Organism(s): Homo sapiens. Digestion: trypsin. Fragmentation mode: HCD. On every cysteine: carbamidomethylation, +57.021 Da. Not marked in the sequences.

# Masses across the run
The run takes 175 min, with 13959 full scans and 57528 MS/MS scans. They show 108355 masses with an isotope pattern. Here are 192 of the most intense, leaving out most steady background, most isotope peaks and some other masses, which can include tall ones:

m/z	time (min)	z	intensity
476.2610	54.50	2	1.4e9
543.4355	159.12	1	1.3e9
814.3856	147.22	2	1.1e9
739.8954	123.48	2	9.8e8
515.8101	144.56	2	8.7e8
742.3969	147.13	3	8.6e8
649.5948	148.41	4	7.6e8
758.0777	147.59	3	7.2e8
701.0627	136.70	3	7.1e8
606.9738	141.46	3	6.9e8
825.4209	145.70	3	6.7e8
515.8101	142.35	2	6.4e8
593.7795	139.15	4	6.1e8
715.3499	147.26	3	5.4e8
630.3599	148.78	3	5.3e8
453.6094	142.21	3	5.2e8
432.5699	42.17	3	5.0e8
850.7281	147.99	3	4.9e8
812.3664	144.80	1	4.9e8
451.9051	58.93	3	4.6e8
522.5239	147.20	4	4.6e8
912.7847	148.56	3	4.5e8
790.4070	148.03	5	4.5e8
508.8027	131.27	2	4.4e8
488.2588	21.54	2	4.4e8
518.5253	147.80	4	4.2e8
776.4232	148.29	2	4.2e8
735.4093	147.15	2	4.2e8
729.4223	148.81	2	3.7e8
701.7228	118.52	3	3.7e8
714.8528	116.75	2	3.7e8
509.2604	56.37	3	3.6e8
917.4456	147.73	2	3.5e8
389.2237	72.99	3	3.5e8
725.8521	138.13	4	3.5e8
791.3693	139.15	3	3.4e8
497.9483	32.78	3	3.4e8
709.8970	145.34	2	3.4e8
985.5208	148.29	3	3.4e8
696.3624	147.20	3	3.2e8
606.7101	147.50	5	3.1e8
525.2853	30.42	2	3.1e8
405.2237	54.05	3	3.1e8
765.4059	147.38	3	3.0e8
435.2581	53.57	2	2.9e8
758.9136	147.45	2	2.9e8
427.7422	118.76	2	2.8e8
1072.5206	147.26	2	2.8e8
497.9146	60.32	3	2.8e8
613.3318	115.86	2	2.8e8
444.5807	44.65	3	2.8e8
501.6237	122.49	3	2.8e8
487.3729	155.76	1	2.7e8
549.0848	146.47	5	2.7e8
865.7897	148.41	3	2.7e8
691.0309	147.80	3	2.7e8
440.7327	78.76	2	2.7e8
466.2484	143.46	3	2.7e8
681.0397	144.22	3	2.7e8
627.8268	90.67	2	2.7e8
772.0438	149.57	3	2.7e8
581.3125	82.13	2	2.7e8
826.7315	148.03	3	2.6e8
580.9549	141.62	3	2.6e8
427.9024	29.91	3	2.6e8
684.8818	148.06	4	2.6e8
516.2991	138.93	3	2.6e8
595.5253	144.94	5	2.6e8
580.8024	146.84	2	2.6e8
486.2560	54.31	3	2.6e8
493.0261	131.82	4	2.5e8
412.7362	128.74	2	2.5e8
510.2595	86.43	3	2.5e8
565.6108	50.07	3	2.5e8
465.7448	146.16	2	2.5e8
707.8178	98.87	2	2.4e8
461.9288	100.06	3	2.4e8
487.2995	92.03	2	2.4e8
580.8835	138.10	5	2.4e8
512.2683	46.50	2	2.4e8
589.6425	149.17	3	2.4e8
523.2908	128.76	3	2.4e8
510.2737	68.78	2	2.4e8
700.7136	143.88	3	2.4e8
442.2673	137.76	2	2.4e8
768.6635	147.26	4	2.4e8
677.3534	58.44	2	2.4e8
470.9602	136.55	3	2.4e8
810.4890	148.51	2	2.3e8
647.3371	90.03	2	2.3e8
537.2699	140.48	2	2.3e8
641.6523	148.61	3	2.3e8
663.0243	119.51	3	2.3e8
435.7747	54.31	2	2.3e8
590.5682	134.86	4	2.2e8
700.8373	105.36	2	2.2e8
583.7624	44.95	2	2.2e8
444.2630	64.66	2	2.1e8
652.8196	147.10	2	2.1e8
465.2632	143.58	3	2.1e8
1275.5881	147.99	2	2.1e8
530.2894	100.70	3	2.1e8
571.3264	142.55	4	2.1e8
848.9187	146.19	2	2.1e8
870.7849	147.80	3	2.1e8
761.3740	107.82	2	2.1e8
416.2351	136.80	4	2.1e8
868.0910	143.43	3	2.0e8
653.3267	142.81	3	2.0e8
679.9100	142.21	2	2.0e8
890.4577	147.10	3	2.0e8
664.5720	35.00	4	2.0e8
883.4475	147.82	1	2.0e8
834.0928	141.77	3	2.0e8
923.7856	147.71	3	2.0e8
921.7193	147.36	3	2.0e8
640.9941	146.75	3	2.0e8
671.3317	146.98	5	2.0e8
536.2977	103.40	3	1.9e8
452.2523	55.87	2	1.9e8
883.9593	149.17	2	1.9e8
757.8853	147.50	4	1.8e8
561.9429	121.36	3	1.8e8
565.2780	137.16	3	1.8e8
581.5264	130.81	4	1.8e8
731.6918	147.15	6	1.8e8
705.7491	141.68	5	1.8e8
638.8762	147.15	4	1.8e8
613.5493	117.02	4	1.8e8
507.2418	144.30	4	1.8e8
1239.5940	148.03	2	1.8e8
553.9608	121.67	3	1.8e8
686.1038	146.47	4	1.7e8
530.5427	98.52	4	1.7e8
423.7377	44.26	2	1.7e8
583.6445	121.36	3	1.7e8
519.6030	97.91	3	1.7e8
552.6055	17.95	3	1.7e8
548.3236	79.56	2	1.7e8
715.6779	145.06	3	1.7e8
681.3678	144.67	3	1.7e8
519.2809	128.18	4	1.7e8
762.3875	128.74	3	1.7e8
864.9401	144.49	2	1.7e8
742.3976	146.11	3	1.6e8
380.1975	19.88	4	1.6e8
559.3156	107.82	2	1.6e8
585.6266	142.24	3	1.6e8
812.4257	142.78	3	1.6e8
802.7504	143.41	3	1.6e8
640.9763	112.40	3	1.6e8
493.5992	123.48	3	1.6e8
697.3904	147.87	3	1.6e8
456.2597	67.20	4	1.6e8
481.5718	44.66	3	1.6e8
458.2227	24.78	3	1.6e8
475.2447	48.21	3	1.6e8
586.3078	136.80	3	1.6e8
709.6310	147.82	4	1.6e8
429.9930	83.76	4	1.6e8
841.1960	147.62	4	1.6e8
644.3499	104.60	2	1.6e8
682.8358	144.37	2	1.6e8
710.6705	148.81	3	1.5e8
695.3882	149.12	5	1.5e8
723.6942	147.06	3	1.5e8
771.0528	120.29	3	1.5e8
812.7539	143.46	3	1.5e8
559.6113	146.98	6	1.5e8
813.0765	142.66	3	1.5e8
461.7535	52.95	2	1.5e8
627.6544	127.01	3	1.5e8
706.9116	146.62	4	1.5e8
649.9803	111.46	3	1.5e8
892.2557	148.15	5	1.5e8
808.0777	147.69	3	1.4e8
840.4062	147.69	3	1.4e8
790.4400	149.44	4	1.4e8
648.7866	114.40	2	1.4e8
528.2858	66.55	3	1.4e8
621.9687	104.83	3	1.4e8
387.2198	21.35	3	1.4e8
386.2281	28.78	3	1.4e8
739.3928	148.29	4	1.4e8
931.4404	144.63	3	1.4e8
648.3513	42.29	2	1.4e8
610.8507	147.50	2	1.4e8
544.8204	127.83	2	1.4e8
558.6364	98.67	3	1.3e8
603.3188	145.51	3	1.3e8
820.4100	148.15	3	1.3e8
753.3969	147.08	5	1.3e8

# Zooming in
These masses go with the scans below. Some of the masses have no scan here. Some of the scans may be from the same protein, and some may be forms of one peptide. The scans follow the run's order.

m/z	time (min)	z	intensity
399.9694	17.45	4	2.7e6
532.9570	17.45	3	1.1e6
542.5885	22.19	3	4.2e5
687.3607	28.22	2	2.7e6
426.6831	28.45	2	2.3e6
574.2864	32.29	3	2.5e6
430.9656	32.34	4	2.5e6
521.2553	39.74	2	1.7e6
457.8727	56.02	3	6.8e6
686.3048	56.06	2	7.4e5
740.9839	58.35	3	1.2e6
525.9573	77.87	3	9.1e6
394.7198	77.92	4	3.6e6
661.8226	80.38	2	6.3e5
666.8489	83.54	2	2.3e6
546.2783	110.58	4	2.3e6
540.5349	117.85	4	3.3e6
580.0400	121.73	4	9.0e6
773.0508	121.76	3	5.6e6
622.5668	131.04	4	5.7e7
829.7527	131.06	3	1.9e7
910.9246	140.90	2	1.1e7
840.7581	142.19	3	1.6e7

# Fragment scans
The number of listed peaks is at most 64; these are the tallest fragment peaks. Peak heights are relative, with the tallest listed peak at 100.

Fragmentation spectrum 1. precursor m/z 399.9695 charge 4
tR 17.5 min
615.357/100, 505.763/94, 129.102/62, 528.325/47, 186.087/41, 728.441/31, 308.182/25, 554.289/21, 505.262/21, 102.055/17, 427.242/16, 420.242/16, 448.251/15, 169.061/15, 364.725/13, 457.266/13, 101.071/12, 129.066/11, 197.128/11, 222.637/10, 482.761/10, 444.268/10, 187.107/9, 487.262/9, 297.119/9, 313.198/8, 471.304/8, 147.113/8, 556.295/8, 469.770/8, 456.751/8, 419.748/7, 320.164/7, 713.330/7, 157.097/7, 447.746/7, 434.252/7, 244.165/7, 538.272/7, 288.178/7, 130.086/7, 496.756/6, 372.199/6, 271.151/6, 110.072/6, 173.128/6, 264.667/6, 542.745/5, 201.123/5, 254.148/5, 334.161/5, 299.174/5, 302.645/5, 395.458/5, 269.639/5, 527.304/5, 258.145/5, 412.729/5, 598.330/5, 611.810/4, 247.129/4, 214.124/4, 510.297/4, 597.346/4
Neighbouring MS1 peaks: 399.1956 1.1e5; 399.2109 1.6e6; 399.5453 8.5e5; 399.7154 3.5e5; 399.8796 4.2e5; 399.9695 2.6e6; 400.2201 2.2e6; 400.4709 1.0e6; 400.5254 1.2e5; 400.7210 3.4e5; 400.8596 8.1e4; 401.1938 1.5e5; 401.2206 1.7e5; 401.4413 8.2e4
Possible sequences:
1. GVRNQEGQISGARPK 0.99
What each peak is:
101.071  imm(Q)
102.055  imm(E)
129.066  internal-GA
129.102  a2
130.086  y1-NH3
147.113  y1
157.097  b2
173.128  internal-IS-CO
186.087  internal-GQ
201.123  internal-IS
214.124  b4++
244.165  y2
258.145  internal-ISG
264.667  y5++
269.639  b5-NH3++
271.151  internal-RN
299.174  y6-H2O++
308.182  y6++
313.198  b3
334.161  b6-NH3++
364.725  y7++
372.199  internal-SGAR
419.748  y8-H2O++
420.242  y8-NH3++
427.242  b4
457.266  y9++
471.304  y4
528.325  y5
538.272  b5-NH3
597.346  y6-H2O
598.330  y6-NH3
615.357  y6
728.441  y7

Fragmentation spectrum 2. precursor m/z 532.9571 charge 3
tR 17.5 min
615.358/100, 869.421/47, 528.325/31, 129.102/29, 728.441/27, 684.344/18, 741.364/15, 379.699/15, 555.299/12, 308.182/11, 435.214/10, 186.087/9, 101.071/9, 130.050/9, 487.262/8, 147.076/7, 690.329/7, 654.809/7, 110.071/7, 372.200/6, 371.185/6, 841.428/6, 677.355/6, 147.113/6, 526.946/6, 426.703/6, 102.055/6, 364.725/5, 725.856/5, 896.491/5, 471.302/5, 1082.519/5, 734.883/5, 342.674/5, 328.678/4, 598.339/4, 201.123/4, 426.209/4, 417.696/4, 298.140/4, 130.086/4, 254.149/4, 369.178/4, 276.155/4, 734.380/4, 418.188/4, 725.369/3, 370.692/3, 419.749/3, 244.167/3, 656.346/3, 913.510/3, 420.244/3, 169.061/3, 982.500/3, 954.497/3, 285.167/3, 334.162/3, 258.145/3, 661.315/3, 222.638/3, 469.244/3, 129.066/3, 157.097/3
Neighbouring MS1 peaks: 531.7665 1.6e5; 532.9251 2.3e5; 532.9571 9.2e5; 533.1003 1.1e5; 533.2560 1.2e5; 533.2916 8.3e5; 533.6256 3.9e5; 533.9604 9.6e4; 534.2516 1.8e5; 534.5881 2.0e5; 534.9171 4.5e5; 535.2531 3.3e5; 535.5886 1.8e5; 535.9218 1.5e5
The same neutral mass as scan 1, at another charge and at about the same time. Shared peaks include scan 1's y1, y2, y4, y5, y6, y6++, y7 and y7++.
Possible sequences:
1. GVRNQEGQISGARPK 0.99
What each peak is:
101.071  imm(Q)
102.055  imm(E)
129.066  internal-GA
129.102  a2
130.086  y1-NH3
147.113  y1
157.097  b2
186.087  internal-GQ
201.123  internal-IS
244.167  y2
258.145  internal-ISG
285.167  internal-GAR
308.182  y6++
334.162  b6-NH3++
342.674  b6++
364.725  y7++
371.185  b7++
372.200  internal-SGAR
419.749  y8-H2O++
420.244  y8-NH3++
426.209  b8-H2O++
426.703  b8-NH3++
435.214  b8++
471.302  y4
528.325  y5
555.299  b5
615.358  y6
656.346  a6
677.355  b13++
684.344  b6
728.441  y7
741.364  b7
841.428  a8
869.421  b8
896.491  y9-NH3
982.500  b9

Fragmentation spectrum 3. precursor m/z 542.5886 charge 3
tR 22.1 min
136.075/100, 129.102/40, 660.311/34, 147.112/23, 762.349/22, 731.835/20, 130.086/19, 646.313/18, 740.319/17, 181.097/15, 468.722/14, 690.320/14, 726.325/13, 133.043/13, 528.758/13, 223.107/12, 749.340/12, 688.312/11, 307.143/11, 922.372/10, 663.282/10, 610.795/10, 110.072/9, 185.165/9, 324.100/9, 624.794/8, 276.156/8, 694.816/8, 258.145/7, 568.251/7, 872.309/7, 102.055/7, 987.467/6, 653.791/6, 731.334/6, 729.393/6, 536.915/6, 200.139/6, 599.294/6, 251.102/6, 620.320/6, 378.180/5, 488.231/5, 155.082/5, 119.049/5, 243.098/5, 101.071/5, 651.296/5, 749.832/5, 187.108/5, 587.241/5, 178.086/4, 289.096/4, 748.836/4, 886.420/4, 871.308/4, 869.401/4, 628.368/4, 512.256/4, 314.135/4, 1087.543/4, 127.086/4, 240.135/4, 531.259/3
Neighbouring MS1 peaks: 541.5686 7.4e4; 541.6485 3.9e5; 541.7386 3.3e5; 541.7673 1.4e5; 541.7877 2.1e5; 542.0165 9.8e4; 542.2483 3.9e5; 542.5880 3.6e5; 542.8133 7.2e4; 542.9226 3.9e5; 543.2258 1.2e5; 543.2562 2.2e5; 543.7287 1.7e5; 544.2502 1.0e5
Possible sequences:
1. RYPSGEERCIACK 0.99
What each peak is:
102.055  imm(E)
129.102  y1-H2O
130.086  y1-NH3
133.043  imm(C(cam))
136.075  imm(Y)
147.112  y1
307.143  y2
378.180  y3
468.722  y7++
488.231  b8++
536.915  precursor-NH3+++
568.251  b9++
624.794  b10++
651.296  y5
653.791  y11++
660.311  b11++
690.320  b6
726.325  y12-H2O++
740.319  b12++

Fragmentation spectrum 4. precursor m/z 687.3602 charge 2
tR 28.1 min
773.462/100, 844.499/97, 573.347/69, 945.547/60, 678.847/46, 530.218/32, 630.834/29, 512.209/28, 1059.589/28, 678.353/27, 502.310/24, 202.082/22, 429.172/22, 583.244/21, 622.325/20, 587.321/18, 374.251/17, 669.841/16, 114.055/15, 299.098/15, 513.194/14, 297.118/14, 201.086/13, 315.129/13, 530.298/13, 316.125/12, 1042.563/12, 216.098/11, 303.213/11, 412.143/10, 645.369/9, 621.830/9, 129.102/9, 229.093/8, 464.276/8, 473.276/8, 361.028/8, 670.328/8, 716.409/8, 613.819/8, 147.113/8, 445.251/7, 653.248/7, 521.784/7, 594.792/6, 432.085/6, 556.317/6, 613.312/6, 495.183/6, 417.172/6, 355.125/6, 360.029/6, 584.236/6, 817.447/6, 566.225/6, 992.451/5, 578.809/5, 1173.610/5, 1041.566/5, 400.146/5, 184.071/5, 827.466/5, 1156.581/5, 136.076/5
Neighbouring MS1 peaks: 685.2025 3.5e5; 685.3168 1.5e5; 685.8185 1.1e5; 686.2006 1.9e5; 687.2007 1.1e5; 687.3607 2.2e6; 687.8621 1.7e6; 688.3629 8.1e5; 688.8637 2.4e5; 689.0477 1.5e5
Possible sequences:
1. (ac)-ASNNTASIAQARK 0.99
What each peak is:
114.055  b1
129.102  y1-H2O
147.113  y1
184.071  internal-SN-H2O
201.086  b2
202.082  internal-SN
216.098  internal-NT
229.093  internal-NN
297.118  b3-H2O
303.213  y2
315.129  b3
316.125  internal-SNN
374.251  y3
412.143  b4-NH3
417.172  internal-SNNT
429.172  b4
464.276  y9-H2O++
473.276  y9++
502.310  y4
512.209  b5-H2O
513.194  b5-NH3
521.784  y10-NH3++
530.218  b5
530.298  y10++
556.317  y5-NH3
573.347  y5
578.809  y11-NH3++
583.244  b6-H2O
584.236  b6-NH3
587.321  y11++
621.830  y12-H2O++
622.325  y12-NH3++
630.834  y12++
678.353  precursor-H2O++
678.847  precursor-NH3++
773.462  y7
827.466  y8-NH3
844.499  y8
945.547  y9
1042.563  y10-NH3
1059.589  y10

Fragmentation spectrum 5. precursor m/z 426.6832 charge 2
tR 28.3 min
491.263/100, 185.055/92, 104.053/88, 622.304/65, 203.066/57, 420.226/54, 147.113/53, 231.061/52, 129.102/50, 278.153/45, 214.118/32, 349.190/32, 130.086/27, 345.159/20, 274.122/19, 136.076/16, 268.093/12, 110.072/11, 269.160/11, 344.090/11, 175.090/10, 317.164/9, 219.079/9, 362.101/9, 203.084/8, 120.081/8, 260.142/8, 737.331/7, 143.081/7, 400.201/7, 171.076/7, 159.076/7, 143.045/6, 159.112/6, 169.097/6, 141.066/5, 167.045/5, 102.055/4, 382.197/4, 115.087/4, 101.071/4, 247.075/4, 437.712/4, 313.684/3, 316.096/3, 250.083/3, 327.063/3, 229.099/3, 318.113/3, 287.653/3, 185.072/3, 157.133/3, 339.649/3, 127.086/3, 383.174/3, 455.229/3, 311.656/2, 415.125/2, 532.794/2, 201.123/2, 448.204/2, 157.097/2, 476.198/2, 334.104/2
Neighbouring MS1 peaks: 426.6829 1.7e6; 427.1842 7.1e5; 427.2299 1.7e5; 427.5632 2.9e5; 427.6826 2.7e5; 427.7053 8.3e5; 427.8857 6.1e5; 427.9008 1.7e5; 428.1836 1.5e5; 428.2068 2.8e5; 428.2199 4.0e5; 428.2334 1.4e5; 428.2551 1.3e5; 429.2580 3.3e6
Possible sequences:
1. DDMAAAMK 0.99
What each peak is:
104.053  imm(M)
115.087  internal-AA-CO
129.102  y1-H2O
130.086  y1-NH3
143.081  internal-AA
147.113  y1
175.090  internal-MA-CO
203.066  a2
203.084  internal-MA
214.118  internal-AAA
219.079  internal-DM-CO
231.061  b2
247.075  internal-DM
260.142  y2-H2O
274.122  internal-MAA
278.153  y2
311.656  y6++
318.113  internal-DMA
334.104  a3
344.090  b3-H2O
345.159  internal-MAAA
349.190  y3
362.101  b3
415.125  b4-H2O
420.226  y4
491.263  y5
622.304  y6
737.331  y7

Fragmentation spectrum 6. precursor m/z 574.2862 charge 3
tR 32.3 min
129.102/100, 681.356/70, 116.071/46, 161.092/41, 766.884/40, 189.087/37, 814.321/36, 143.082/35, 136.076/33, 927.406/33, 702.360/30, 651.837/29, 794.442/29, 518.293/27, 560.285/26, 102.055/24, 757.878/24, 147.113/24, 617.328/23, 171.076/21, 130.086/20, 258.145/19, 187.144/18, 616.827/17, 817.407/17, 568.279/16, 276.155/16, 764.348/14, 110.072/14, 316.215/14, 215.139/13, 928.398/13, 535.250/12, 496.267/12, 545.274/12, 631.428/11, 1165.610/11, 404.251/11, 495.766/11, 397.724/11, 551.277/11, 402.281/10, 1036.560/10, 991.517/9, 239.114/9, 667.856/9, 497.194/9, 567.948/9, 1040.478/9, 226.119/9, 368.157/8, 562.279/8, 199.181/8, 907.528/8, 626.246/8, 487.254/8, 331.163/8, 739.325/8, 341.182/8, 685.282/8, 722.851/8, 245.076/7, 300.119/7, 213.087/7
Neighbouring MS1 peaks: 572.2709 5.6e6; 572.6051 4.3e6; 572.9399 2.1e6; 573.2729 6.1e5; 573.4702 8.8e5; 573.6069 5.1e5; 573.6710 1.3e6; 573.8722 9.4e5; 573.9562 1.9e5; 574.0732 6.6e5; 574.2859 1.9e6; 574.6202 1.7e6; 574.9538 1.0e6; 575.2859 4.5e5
Possible sequences:
1. STETHEELLYNKEK 0.99
What each peak is:
102.055  imm(E)
110.072  imm(H)
129.102  y1-H2O
130.086  y1-NH3
136.076  imm(Y)
147.113  y1
161.092  a2
171.076  b2-H2O
189.087  b2
239.114  internal-TH
258.145  y2-H2O
276.155  y2
300.119  b3-H2O
341.182  y5++
368.157  internal-ETH
397.724  y6++
404.251  y3
518.293  y4
535.250  internal-YNKE
545.274  y13+++
568.279  precursor-H2O+++
651.837  y10++
681.356  y5
685.282  b6
702.360  y11++
757.878  y12-H2O++
766.884  y12++
794.442  y6
814.321  b7
817.407  y13++
907.528  y7
927.406  b8
1036.560  y8
1165.610  y9

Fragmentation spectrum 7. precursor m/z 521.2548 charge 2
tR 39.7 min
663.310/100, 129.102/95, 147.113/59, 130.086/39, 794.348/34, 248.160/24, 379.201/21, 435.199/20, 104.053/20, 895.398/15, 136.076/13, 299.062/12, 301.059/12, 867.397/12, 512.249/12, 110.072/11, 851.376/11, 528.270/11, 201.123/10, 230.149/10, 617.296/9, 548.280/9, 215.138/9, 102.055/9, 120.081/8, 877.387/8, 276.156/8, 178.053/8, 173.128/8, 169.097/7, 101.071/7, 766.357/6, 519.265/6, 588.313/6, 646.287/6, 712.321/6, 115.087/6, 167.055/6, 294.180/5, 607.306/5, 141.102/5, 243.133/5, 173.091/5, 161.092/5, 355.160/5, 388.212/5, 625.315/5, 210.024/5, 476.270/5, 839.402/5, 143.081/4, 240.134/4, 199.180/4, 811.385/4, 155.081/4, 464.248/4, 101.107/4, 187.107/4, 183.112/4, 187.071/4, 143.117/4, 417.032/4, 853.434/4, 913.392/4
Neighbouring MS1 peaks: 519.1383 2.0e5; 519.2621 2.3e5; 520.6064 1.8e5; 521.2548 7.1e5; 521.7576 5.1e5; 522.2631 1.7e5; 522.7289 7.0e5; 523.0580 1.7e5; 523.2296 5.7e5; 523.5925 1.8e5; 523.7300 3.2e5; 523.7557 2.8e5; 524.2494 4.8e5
Possible sequences:
1. RYDIDMTK 0.98
What each peak is:
101.107  imm(K)
104.053  imm(M)
129.102  y1-H2O
130.086  y1-NH3
136.076  imm(Y)
147.113  y1
230.149  y2-H2O
248.160  y2
379.201  y3
435.199  b3
512.249  precursor-H2O++
548.280  b4
607.306  y5
646.287  b5-NH3
663.310  b5
766.357  a6
794.348  b6
867.397  y7-H2O
877.387  b7-H2O
895.398  b7

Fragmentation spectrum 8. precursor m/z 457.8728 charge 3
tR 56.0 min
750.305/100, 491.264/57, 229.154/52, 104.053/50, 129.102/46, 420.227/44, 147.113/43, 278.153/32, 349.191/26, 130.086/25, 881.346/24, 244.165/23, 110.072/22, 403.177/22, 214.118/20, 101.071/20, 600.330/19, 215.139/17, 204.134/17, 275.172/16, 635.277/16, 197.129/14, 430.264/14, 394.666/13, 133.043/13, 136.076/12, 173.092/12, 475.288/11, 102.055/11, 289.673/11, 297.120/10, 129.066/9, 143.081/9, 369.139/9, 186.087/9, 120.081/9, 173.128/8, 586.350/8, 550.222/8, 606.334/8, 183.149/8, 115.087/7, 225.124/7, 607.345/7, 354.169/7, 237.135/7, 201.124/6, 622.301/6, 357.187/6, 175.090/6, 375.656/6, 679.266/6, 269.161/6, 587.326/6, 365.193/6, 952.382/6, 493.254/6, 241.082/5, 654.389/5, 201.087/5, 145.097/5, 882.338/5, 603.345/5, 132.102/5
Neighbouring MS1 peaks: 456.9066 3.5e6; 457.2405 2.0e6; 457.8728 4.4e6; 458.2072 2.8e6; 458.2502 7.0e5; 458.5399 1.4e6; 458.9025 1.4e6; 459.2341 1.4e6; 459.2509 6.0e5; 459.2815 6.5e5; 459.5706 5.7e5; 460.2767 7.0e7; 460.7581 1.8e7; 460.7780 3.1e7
Compared with scan 5, the neutral mass is about 519.24 Da heavier. Shared peaks include that scan's y1, y2, y3, y4, y5 and y6. Moved by the same mass: scan 5's b2 to 750.305 (b6 here), b3 to 881.346 (b7 here).
Possible sequences:
1. AERYDDMAAAMK 0.99
What each peak is:
102.055  imm(E)
104.053  imm(M)
115.087  internal-AA-CO
129.102  y1-H2O
130.086  y1-NH3
136.076  imm(Y)
143.081  internal-AA
147.113  y1
173.092  a2
201.087  b2
214.118  internal-AAA
278.153  y2
349.191  y3
357.187  b3
375.656  b6++
420.227  y4
491.264  y5
550.222  internal-RYDD
622.301  y6
635.277  b5
750.305  b6
881.346  b7
952.382  b8

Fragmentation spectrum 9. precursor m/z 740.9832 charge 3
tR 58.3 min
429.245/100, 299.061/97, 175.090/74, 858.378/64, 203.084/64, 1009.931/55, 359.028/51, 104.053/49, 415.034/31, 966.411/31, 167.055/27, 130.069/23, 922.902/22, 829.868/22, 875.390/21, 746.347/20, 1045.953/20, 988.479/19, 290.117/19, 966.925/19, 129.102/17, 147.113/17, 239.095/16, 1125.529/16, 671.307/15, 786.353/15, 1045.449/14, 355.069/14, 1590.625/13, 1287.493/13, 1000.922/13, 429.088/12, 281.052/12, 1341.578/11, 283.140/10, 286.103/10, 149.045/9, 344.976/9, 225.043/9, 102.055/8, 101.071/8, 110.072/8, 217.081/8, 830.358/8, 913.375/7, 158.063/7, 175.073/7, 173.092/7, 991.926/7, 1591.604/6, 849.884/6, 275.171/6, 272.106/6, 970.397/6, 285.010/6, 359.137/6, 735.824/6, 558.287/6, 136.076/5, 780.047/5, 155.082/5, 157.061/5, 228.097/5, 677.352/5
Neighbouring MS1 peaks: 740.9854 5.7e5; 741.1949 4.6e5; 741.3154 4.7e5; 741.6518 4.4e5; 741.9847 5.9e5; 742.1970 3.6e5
Possible sequences:
1. MASSEGSTESEHLEGMEPGQK 0.99
What each peak is:
101.071  imm(Q)
102.055  imm(E)
104.053  imm(M)
110.072  imm(H)
129.102  y1-H2O
147.113  y1
155.082  internal-PG
157.061  internal-SS-H2O
175.073  internal-SS
175.090  a2
203.084  b2
217.081  internal-SE
272.106  b3-H2O
275.171  y2
283.140  internal-PGQ
290.117  b3
359.137  b4-H2O
429.245  y4
558.287  y5
671.307  y12++
735.824  y13++
746.347  y7
786.353  y14++
829.868  y15++
858.378  y16++
875.390  y8
922.902  y17++
966.411  y18++
988.479  y9
1000.922  y19-H2O++
1009.931  y19++
1045.449  y20++
1045.953  y20++ iso1
1125.529  y10

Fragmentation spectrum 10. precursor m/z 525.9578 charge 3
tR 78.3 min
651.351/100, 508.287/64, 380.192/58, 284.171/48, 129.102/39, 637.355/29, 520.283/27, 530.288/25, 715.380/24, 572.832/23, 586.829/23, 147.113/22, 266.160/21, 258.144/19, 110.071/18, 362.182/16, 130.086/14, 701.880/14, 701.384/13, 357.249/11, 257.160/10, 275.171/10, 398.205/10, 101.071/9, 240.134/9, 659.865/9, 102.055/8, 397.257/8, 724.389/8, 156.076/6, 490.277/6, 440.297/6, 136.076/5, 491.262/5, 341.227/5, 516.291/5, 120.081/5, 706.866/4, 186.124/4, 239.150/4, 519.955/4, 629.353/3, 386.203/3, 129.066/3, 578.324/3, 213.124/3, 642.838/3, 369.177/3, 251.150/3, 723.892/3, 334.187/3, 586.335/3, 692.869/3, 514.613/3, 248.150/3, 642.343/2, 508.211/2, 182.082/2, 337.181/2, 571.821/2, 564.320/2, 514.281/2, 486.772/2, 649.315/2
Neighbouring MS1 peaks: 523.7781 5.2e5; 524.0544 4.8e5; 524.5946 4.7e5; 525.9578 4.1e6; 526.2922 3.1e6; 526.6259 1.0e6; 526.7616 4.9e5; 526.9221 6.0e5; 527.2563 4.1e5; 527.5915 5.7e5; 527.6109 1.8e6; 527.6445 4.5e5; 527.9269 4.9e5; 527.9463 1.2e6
Possible sequences:
1. RSSWRVISSIEQK 0.99
What each peak is:
101.071  imm(Q)
102.055  imm(E)
129.102  y1-H2O
130.086  y1-NH3
147.113  y1
257.160  y2-H2O
258.144  y2-NH3
275.171  y2
337.181  b5++
386.203  y3-H2O
486.772  b8++
519.955  precursor-H2O+++
520.283  precursor-NH3+++
530.288  b9++
586.829  b10++
642.343  b11-H2O++
642.838  b11-NH3++
651.351  b11++
701.384  y12-H2O++
701.880  y12-H2O++ iso1
706.866  b12-NH3++
715.380  b12++

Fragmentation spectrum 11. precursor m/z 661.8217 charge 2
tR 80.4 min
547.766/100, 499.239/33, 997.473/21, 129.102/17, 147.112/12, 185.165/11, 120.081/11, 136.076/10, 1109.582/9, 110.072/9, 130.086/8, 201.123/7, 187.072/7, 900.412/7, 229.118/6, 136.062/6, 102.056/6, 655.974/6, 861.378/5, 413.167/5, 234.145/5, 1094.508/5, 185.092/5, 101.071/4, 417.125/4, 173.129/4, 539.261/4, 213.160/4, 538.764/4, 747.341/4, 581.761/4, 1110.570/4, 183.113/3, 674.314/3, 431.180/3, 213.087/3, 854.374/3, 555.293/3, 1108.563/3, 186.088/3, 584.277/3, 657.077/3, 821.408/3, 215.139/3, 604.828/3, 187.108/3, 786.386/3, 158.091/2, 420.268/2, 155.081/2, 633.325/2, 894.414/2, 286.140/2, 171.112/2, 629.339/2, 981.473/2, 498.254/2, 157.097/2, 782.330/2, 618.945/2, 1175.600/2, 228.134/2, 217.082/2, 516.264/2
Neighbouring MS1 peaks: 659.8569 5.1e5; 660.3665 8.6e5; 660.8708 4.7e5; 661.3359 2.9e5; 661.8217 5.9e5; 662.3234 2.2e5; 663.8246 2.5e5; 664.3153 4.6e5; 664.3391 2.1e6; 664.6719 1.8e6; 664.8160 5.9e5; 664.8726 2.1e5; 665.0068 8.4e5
Possible sequences:
1. LDPPGGQFYNSK 0.99
What each peak is:
101.071  imm(Q)
120.081  imm(F)
129.102  y1-H2O
130.086  y1-NH3
136.076  imm(Y)
147.112  y1
155.081  internal-PG
158.091  internal-GQ-CO
185.092  internal-DP-CO
186.088  internal-GQ
201.123  a2
213.087  internal-DP
229.118  b2
234.145  y2
499.239  y9++
538.764  y10-H2O++
539.261  y10-H2O++ iso1
547.766  y10++
584.277  internal-PPGGQF
786.386  y6
900.412  y8
997.473  y9

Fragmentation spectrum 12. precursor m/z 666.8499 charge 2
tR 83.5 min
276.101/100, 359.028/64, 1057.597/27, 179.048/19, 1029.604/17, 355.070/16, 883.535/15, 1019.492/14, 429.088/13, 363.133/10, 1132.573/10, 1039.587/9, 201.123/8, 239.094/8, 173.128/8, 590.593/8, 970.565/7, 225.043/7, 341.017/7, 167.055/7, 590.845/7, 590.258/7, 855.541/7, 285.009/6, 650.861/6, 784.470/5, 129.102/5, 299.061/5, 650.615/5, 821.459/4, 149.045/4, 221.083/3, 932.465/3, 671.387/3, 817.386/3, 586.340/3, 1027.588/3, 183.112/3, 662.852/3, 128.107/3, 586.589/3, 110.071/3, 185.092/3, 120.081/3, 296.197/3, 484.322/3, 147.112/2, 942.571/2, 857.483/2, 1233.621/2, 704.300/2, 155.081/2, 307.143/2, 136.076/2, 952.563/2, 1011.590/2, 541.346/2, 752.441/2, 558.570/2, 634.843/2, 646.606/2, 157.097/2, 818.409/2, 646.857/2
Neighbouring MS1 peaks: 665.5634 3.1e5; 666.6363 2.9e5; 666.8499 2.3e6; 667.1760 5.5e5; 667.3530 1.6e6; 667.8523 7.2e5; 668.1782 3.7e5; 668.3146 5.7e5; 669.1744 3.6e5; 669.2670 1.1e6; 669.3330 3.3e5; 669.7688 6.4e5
Possible sequences: not identified

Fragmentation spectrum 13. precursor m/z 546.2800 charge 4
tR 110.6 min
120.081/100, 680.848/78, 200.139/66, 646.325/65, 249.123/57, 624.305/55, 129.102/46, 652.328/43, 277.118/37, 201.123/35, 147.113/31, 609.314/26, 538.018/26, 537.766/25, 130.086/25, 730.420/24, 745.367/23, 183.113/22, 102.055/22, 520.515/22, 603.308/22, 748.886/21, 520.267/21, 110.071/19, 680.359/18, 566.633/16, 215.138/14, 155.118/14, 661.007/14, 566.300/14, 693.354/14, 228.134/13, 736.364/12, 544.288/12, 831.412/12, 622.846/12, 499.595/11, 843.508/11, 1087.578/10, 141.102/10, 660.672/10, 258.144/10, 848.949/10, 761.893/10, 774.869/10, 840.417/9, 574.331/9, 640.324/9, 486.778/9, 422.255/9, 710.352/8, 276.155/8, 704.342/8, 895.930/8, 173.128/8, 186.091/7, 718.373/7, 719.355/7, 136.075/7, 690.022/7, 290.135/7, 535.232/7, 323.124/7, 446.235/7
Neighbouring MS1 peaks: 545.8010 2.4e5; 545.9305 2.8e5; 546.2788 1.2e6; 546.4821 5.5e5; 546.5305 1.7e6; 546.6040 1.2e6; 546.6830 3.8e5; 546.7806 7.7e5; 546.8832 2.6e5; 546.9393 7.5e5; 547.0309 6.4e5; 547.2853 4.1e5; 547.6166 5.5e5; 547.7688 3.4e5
Possible sequences:
1. NLEESLHDKERLAEEIEK 0.99
What each peak is:
102.055  imm(E)
110.071  imm(H)
129.102  y1-H2O
130.086  y1-NH3
147.113  y1
200.139  a2
228.134  b2
258.144  y2-H2O
276.155  y2
499.595  y12+++
566.300  y14+++
566.633  y14+++ iso1
609.314  y15+++
622.846  y10++
652.328  y16+++
680.359  y11++
690.022  y17+++
748.886  y12++
848.949  y14++

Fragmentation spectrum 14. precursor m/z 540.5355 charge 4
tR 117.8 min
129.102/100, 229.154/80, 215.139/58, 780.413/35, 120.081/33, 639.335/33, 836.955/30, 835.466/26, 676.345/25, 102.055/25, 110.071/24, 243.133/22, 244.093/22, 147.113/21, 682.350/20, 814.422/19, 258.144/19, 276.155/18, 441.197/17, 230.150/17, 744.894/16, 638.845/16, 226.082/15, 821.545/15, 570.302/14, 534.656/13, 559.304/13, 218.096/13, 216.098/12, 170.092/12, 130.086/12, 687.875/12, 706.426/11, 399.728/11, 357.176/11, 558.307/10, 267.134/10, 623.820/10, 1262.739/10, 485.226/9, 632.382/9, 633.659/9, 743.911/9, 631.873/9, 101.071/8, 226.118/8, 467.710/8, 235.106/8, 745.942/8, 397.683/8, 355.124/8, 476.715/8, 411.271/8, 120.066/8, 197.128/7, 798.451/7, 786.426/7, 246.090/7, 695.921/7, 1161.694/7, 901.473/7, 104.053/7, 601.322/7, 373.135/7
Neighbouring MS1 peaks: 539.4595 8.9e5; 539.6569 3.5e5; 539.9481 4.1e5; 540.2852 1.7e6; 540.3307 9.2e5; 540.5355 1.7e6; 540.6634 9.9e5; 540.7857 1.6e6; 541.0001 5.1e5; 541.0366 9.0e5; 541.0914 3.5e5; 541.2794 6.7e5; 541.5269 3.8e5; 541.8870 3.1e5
Possible sequences:
1. LENELANKEAILRQMEEK isolated at M+1 0.99
What each peak is:
101.071  imm(Q)
102.055  imm(E)
104.053  imm(M)
129.102  y1-H2O
130.086  y1-NH3
147.113  y1
215.139  a2
243.133  b2
258.144  y2-H2O
276.155  y2
355.124  internal-ENE-H2O
357.176  b3
373.135  internal-ENE
558.307  y14+++
559.304  y9++
601.322  y15+++
623.820  y10++
639.335  y16+++
682.350  y17+++
687.875  y11++
744.894  y12++
780.413  y13++
836.955  y14++
901.473  y15++

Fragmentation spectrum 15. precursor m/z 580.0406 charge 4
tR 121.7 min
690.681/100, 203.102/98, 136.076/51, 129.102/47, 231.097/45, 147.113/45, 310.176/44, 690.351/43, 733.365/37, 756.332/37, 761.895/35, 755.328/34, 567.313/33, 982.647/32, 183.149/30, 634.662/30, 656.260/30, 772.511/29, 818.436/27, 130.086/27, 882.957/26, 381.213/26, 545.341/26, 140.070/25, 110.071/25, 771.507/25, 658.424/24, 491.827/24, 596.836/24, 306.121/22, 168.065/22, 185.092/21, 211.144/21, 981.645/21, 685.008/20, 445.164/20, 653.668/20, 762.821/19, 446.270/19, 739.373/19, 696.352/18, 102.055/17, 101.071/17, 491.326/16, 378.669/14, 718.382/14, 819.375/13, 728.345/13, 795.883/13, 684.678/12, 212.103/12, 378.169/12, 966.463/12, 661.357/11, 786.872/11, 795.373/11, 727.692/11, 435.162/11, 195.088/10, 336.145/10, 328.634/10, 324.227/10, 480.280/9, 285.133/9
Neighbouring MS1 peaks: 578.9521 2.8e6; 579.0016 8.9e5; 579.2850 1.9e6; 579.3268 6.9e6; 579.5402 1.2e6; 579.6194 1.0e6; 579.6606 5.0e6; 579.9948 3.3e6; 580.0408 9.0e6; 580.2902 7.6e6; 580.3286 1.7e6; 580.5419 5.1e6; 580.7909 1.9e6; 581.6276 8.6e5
Possible sequences:
1. TEQGHELSNEERNLLSVAYK 0.99
What each peak is:
101.071  imm(Q)
102.055  imm(E)
110.071  imm(H)
129.102  y1-H2O
130.086  y1-NH3
136.076  imm(Y)
147.113  y1
195.088  internal-GH
203.102  a2
231.097  b2
310.176  y2
381.213  y3
480.280  y4
567.313  y5
596.836  y10++
634.662  y16+++
653.668  y17+++
661.357  y11++
696.352  y18+++
718.382  y12++
739.373  y19+++
761.895  y13++
818.436  y14++
819.375  b14++
882.957  y15++

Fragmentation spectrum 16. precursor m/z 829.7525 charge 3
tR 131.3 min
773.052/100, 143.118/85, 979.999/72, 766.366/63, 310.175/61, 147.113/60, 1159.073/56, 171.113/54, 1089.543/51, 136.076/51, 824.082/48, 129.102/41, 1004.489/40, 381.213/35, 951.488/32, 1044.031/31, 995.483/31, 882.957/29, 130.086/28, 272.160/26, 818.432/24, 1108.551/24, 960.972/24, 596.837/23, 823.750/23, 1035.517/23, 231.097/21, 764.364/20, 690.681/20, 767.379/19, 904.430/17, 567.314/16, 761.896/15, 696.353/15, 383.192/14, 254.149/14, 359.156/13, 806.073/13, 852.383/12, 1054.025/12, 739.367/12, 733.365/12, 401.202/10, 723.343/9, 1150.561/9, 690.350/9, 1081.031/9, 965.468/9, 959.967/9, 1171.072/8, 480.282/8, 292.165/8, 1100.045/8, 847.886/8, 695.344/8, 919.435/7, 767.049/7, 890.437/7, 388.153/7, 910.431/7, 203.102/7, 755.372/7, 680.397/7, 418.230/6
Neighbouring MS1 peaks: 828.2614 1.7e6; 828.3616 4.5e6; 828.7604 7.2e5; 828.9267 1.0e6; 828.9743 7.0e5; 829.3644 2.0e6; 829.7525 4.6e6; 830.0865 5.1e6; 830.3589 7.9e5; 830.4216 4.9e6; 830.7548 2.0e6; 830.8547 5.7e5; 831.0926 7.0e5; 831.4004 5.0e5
Compared with scan 15, the neutral mass is about 170.10 Da heavier. Shared peaks include that scan's y3, y4, y5, y10++, y13++, y14++, y15++ and y19+++. Shifted by that mass, divided by the ion's charge: that scan's b2 to 401.202 (b4 here), b14++ to 904.430 (b16++ here).
Possible sequences:
1. AVTEQGHELSNEERNLLSVAYK 0.99
What each peak is:
129.102  y1-H2O
130.086  y1-NH3
136.076  imm(Y)
143.118  a2
147.113  y1
171.113  b2
203.102  internal-TE-CO
231.097  internal-TE
254.149  b3-H2O
272.160  b3
292.165  y2-H2O
310.175  y2
359.156  internal-TEQ
381.213  y3
383.192  b4-H2O
401.202  b4
480.282  y4
567.314  y5
596.837  y10++
680.397  y6
695.344  a7
723.343  b7
739.367  y19+++
761.896  y13++
773.052  y20+++
806.073  y21+++
818.432  y14++
823.750  precursor-H2O+++
824.082  precursor-NH3+++
847.886  b15++
852.383  b8
882.957  y15++
904.430  b16++
951.488  y16++
960.972  b17++
965.468  b9
979.999  y17++
995.483  b18-H2O++
1004.489  b18++
1035.517  y18-NH3++
1044.031  y18++
1054.025  b19++
1081.031  b20-NH3++
1089.543  b20++
1100.045  y19-NH3++
1108.551  y19++
1150.561  y20-NH3++
1159.073  y20++
1171.072  b21++

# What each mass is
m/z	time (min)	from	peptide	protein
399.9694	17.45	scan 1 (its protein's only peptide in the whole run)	GVRNQEGQISGARPK	BTBD8 (rests on one peptide)
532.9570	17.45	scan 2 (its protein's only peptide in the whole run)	GVRNQEGQISGARPK	BTBD8 (rests on one peptide)
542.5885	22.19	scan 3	RYPSGEERCIACK	NDUFS8
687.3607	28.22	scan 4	(ac)-ASNNTASIAQARK	GNG2
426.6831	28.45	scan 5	DDMAAAMK	YWHAB (or a close relative)
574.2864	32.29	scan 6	STETHEELLYNKEK	NDUFS8
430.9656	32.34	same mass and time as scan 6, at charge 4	STETHEELLYNKEK	NDUFS8
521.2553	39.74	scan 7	RYDIDMTK	NDUFS8
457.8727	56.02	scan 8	AERYDDMAAAMK	YWHAB (or a close relative)
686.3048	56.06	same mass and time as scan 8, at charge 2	AERYDDMAAAMK	YWHAB (or a close relative)
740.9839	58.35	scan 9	MASSEGSTESEHLEGMEPGQK	PPFIA2
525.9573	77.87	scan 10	RSSWRVISSIEQK	YWHAB (or a close relative)
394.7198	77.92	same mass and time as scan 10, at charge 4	RSSWRVISSIEQK	YWHAB (or a close relative)
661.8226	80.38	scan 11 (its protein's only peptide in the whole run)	LDPPGGQFYNSK	CD2BP2 (rests on one peptide)
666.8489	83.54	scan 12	unlabelled	-
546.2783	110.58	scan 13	NLEESLHDKERLAEEIEK	PPFIA2
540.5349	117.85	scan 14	LENELANKEAILRQMEEK isolated at M+1	PPFIA2
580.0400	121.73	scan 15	TEQGHELSNEERNLLSVAYK	YWHAB
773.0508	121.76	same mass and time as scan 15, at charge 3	TEQGHELSNEERNLLSVAYK	YWHAB
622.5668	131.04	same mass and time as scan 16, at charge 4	AVTEQGHELSNEERNLLSVAYK	YWHAB
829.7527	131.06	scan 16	AVTEQGHELSNEERNLLSVAYK	YWHAB
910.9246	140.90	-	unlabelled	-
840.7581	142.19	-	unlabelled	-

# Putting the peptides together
- Scans 3, 6 and 7: 3 peptides of NADH dehydrogenase [ubiquinone] iron-sulfur protein 8, mitochondrial (NDUFS8, O00217). These scans cover residues 103-115, 142-149 and 174-187 of its 210 residues.
- Scans 5, 8, 10, 15 and 16: 5 peptides of 14-3-3 protein beta/alpha (YWHAB, P31946). These scans cover residues 18-51 and 58-70 of its 246 residues. 3 of the peptides could also come from a close relative.
- Scans 9, 13 and 14: 3 peptides of Liprin-alpha-2 (PPFIA2, O75334). These scans cover residues 230-250, 364-381 and 507-524 of its 1257 residues.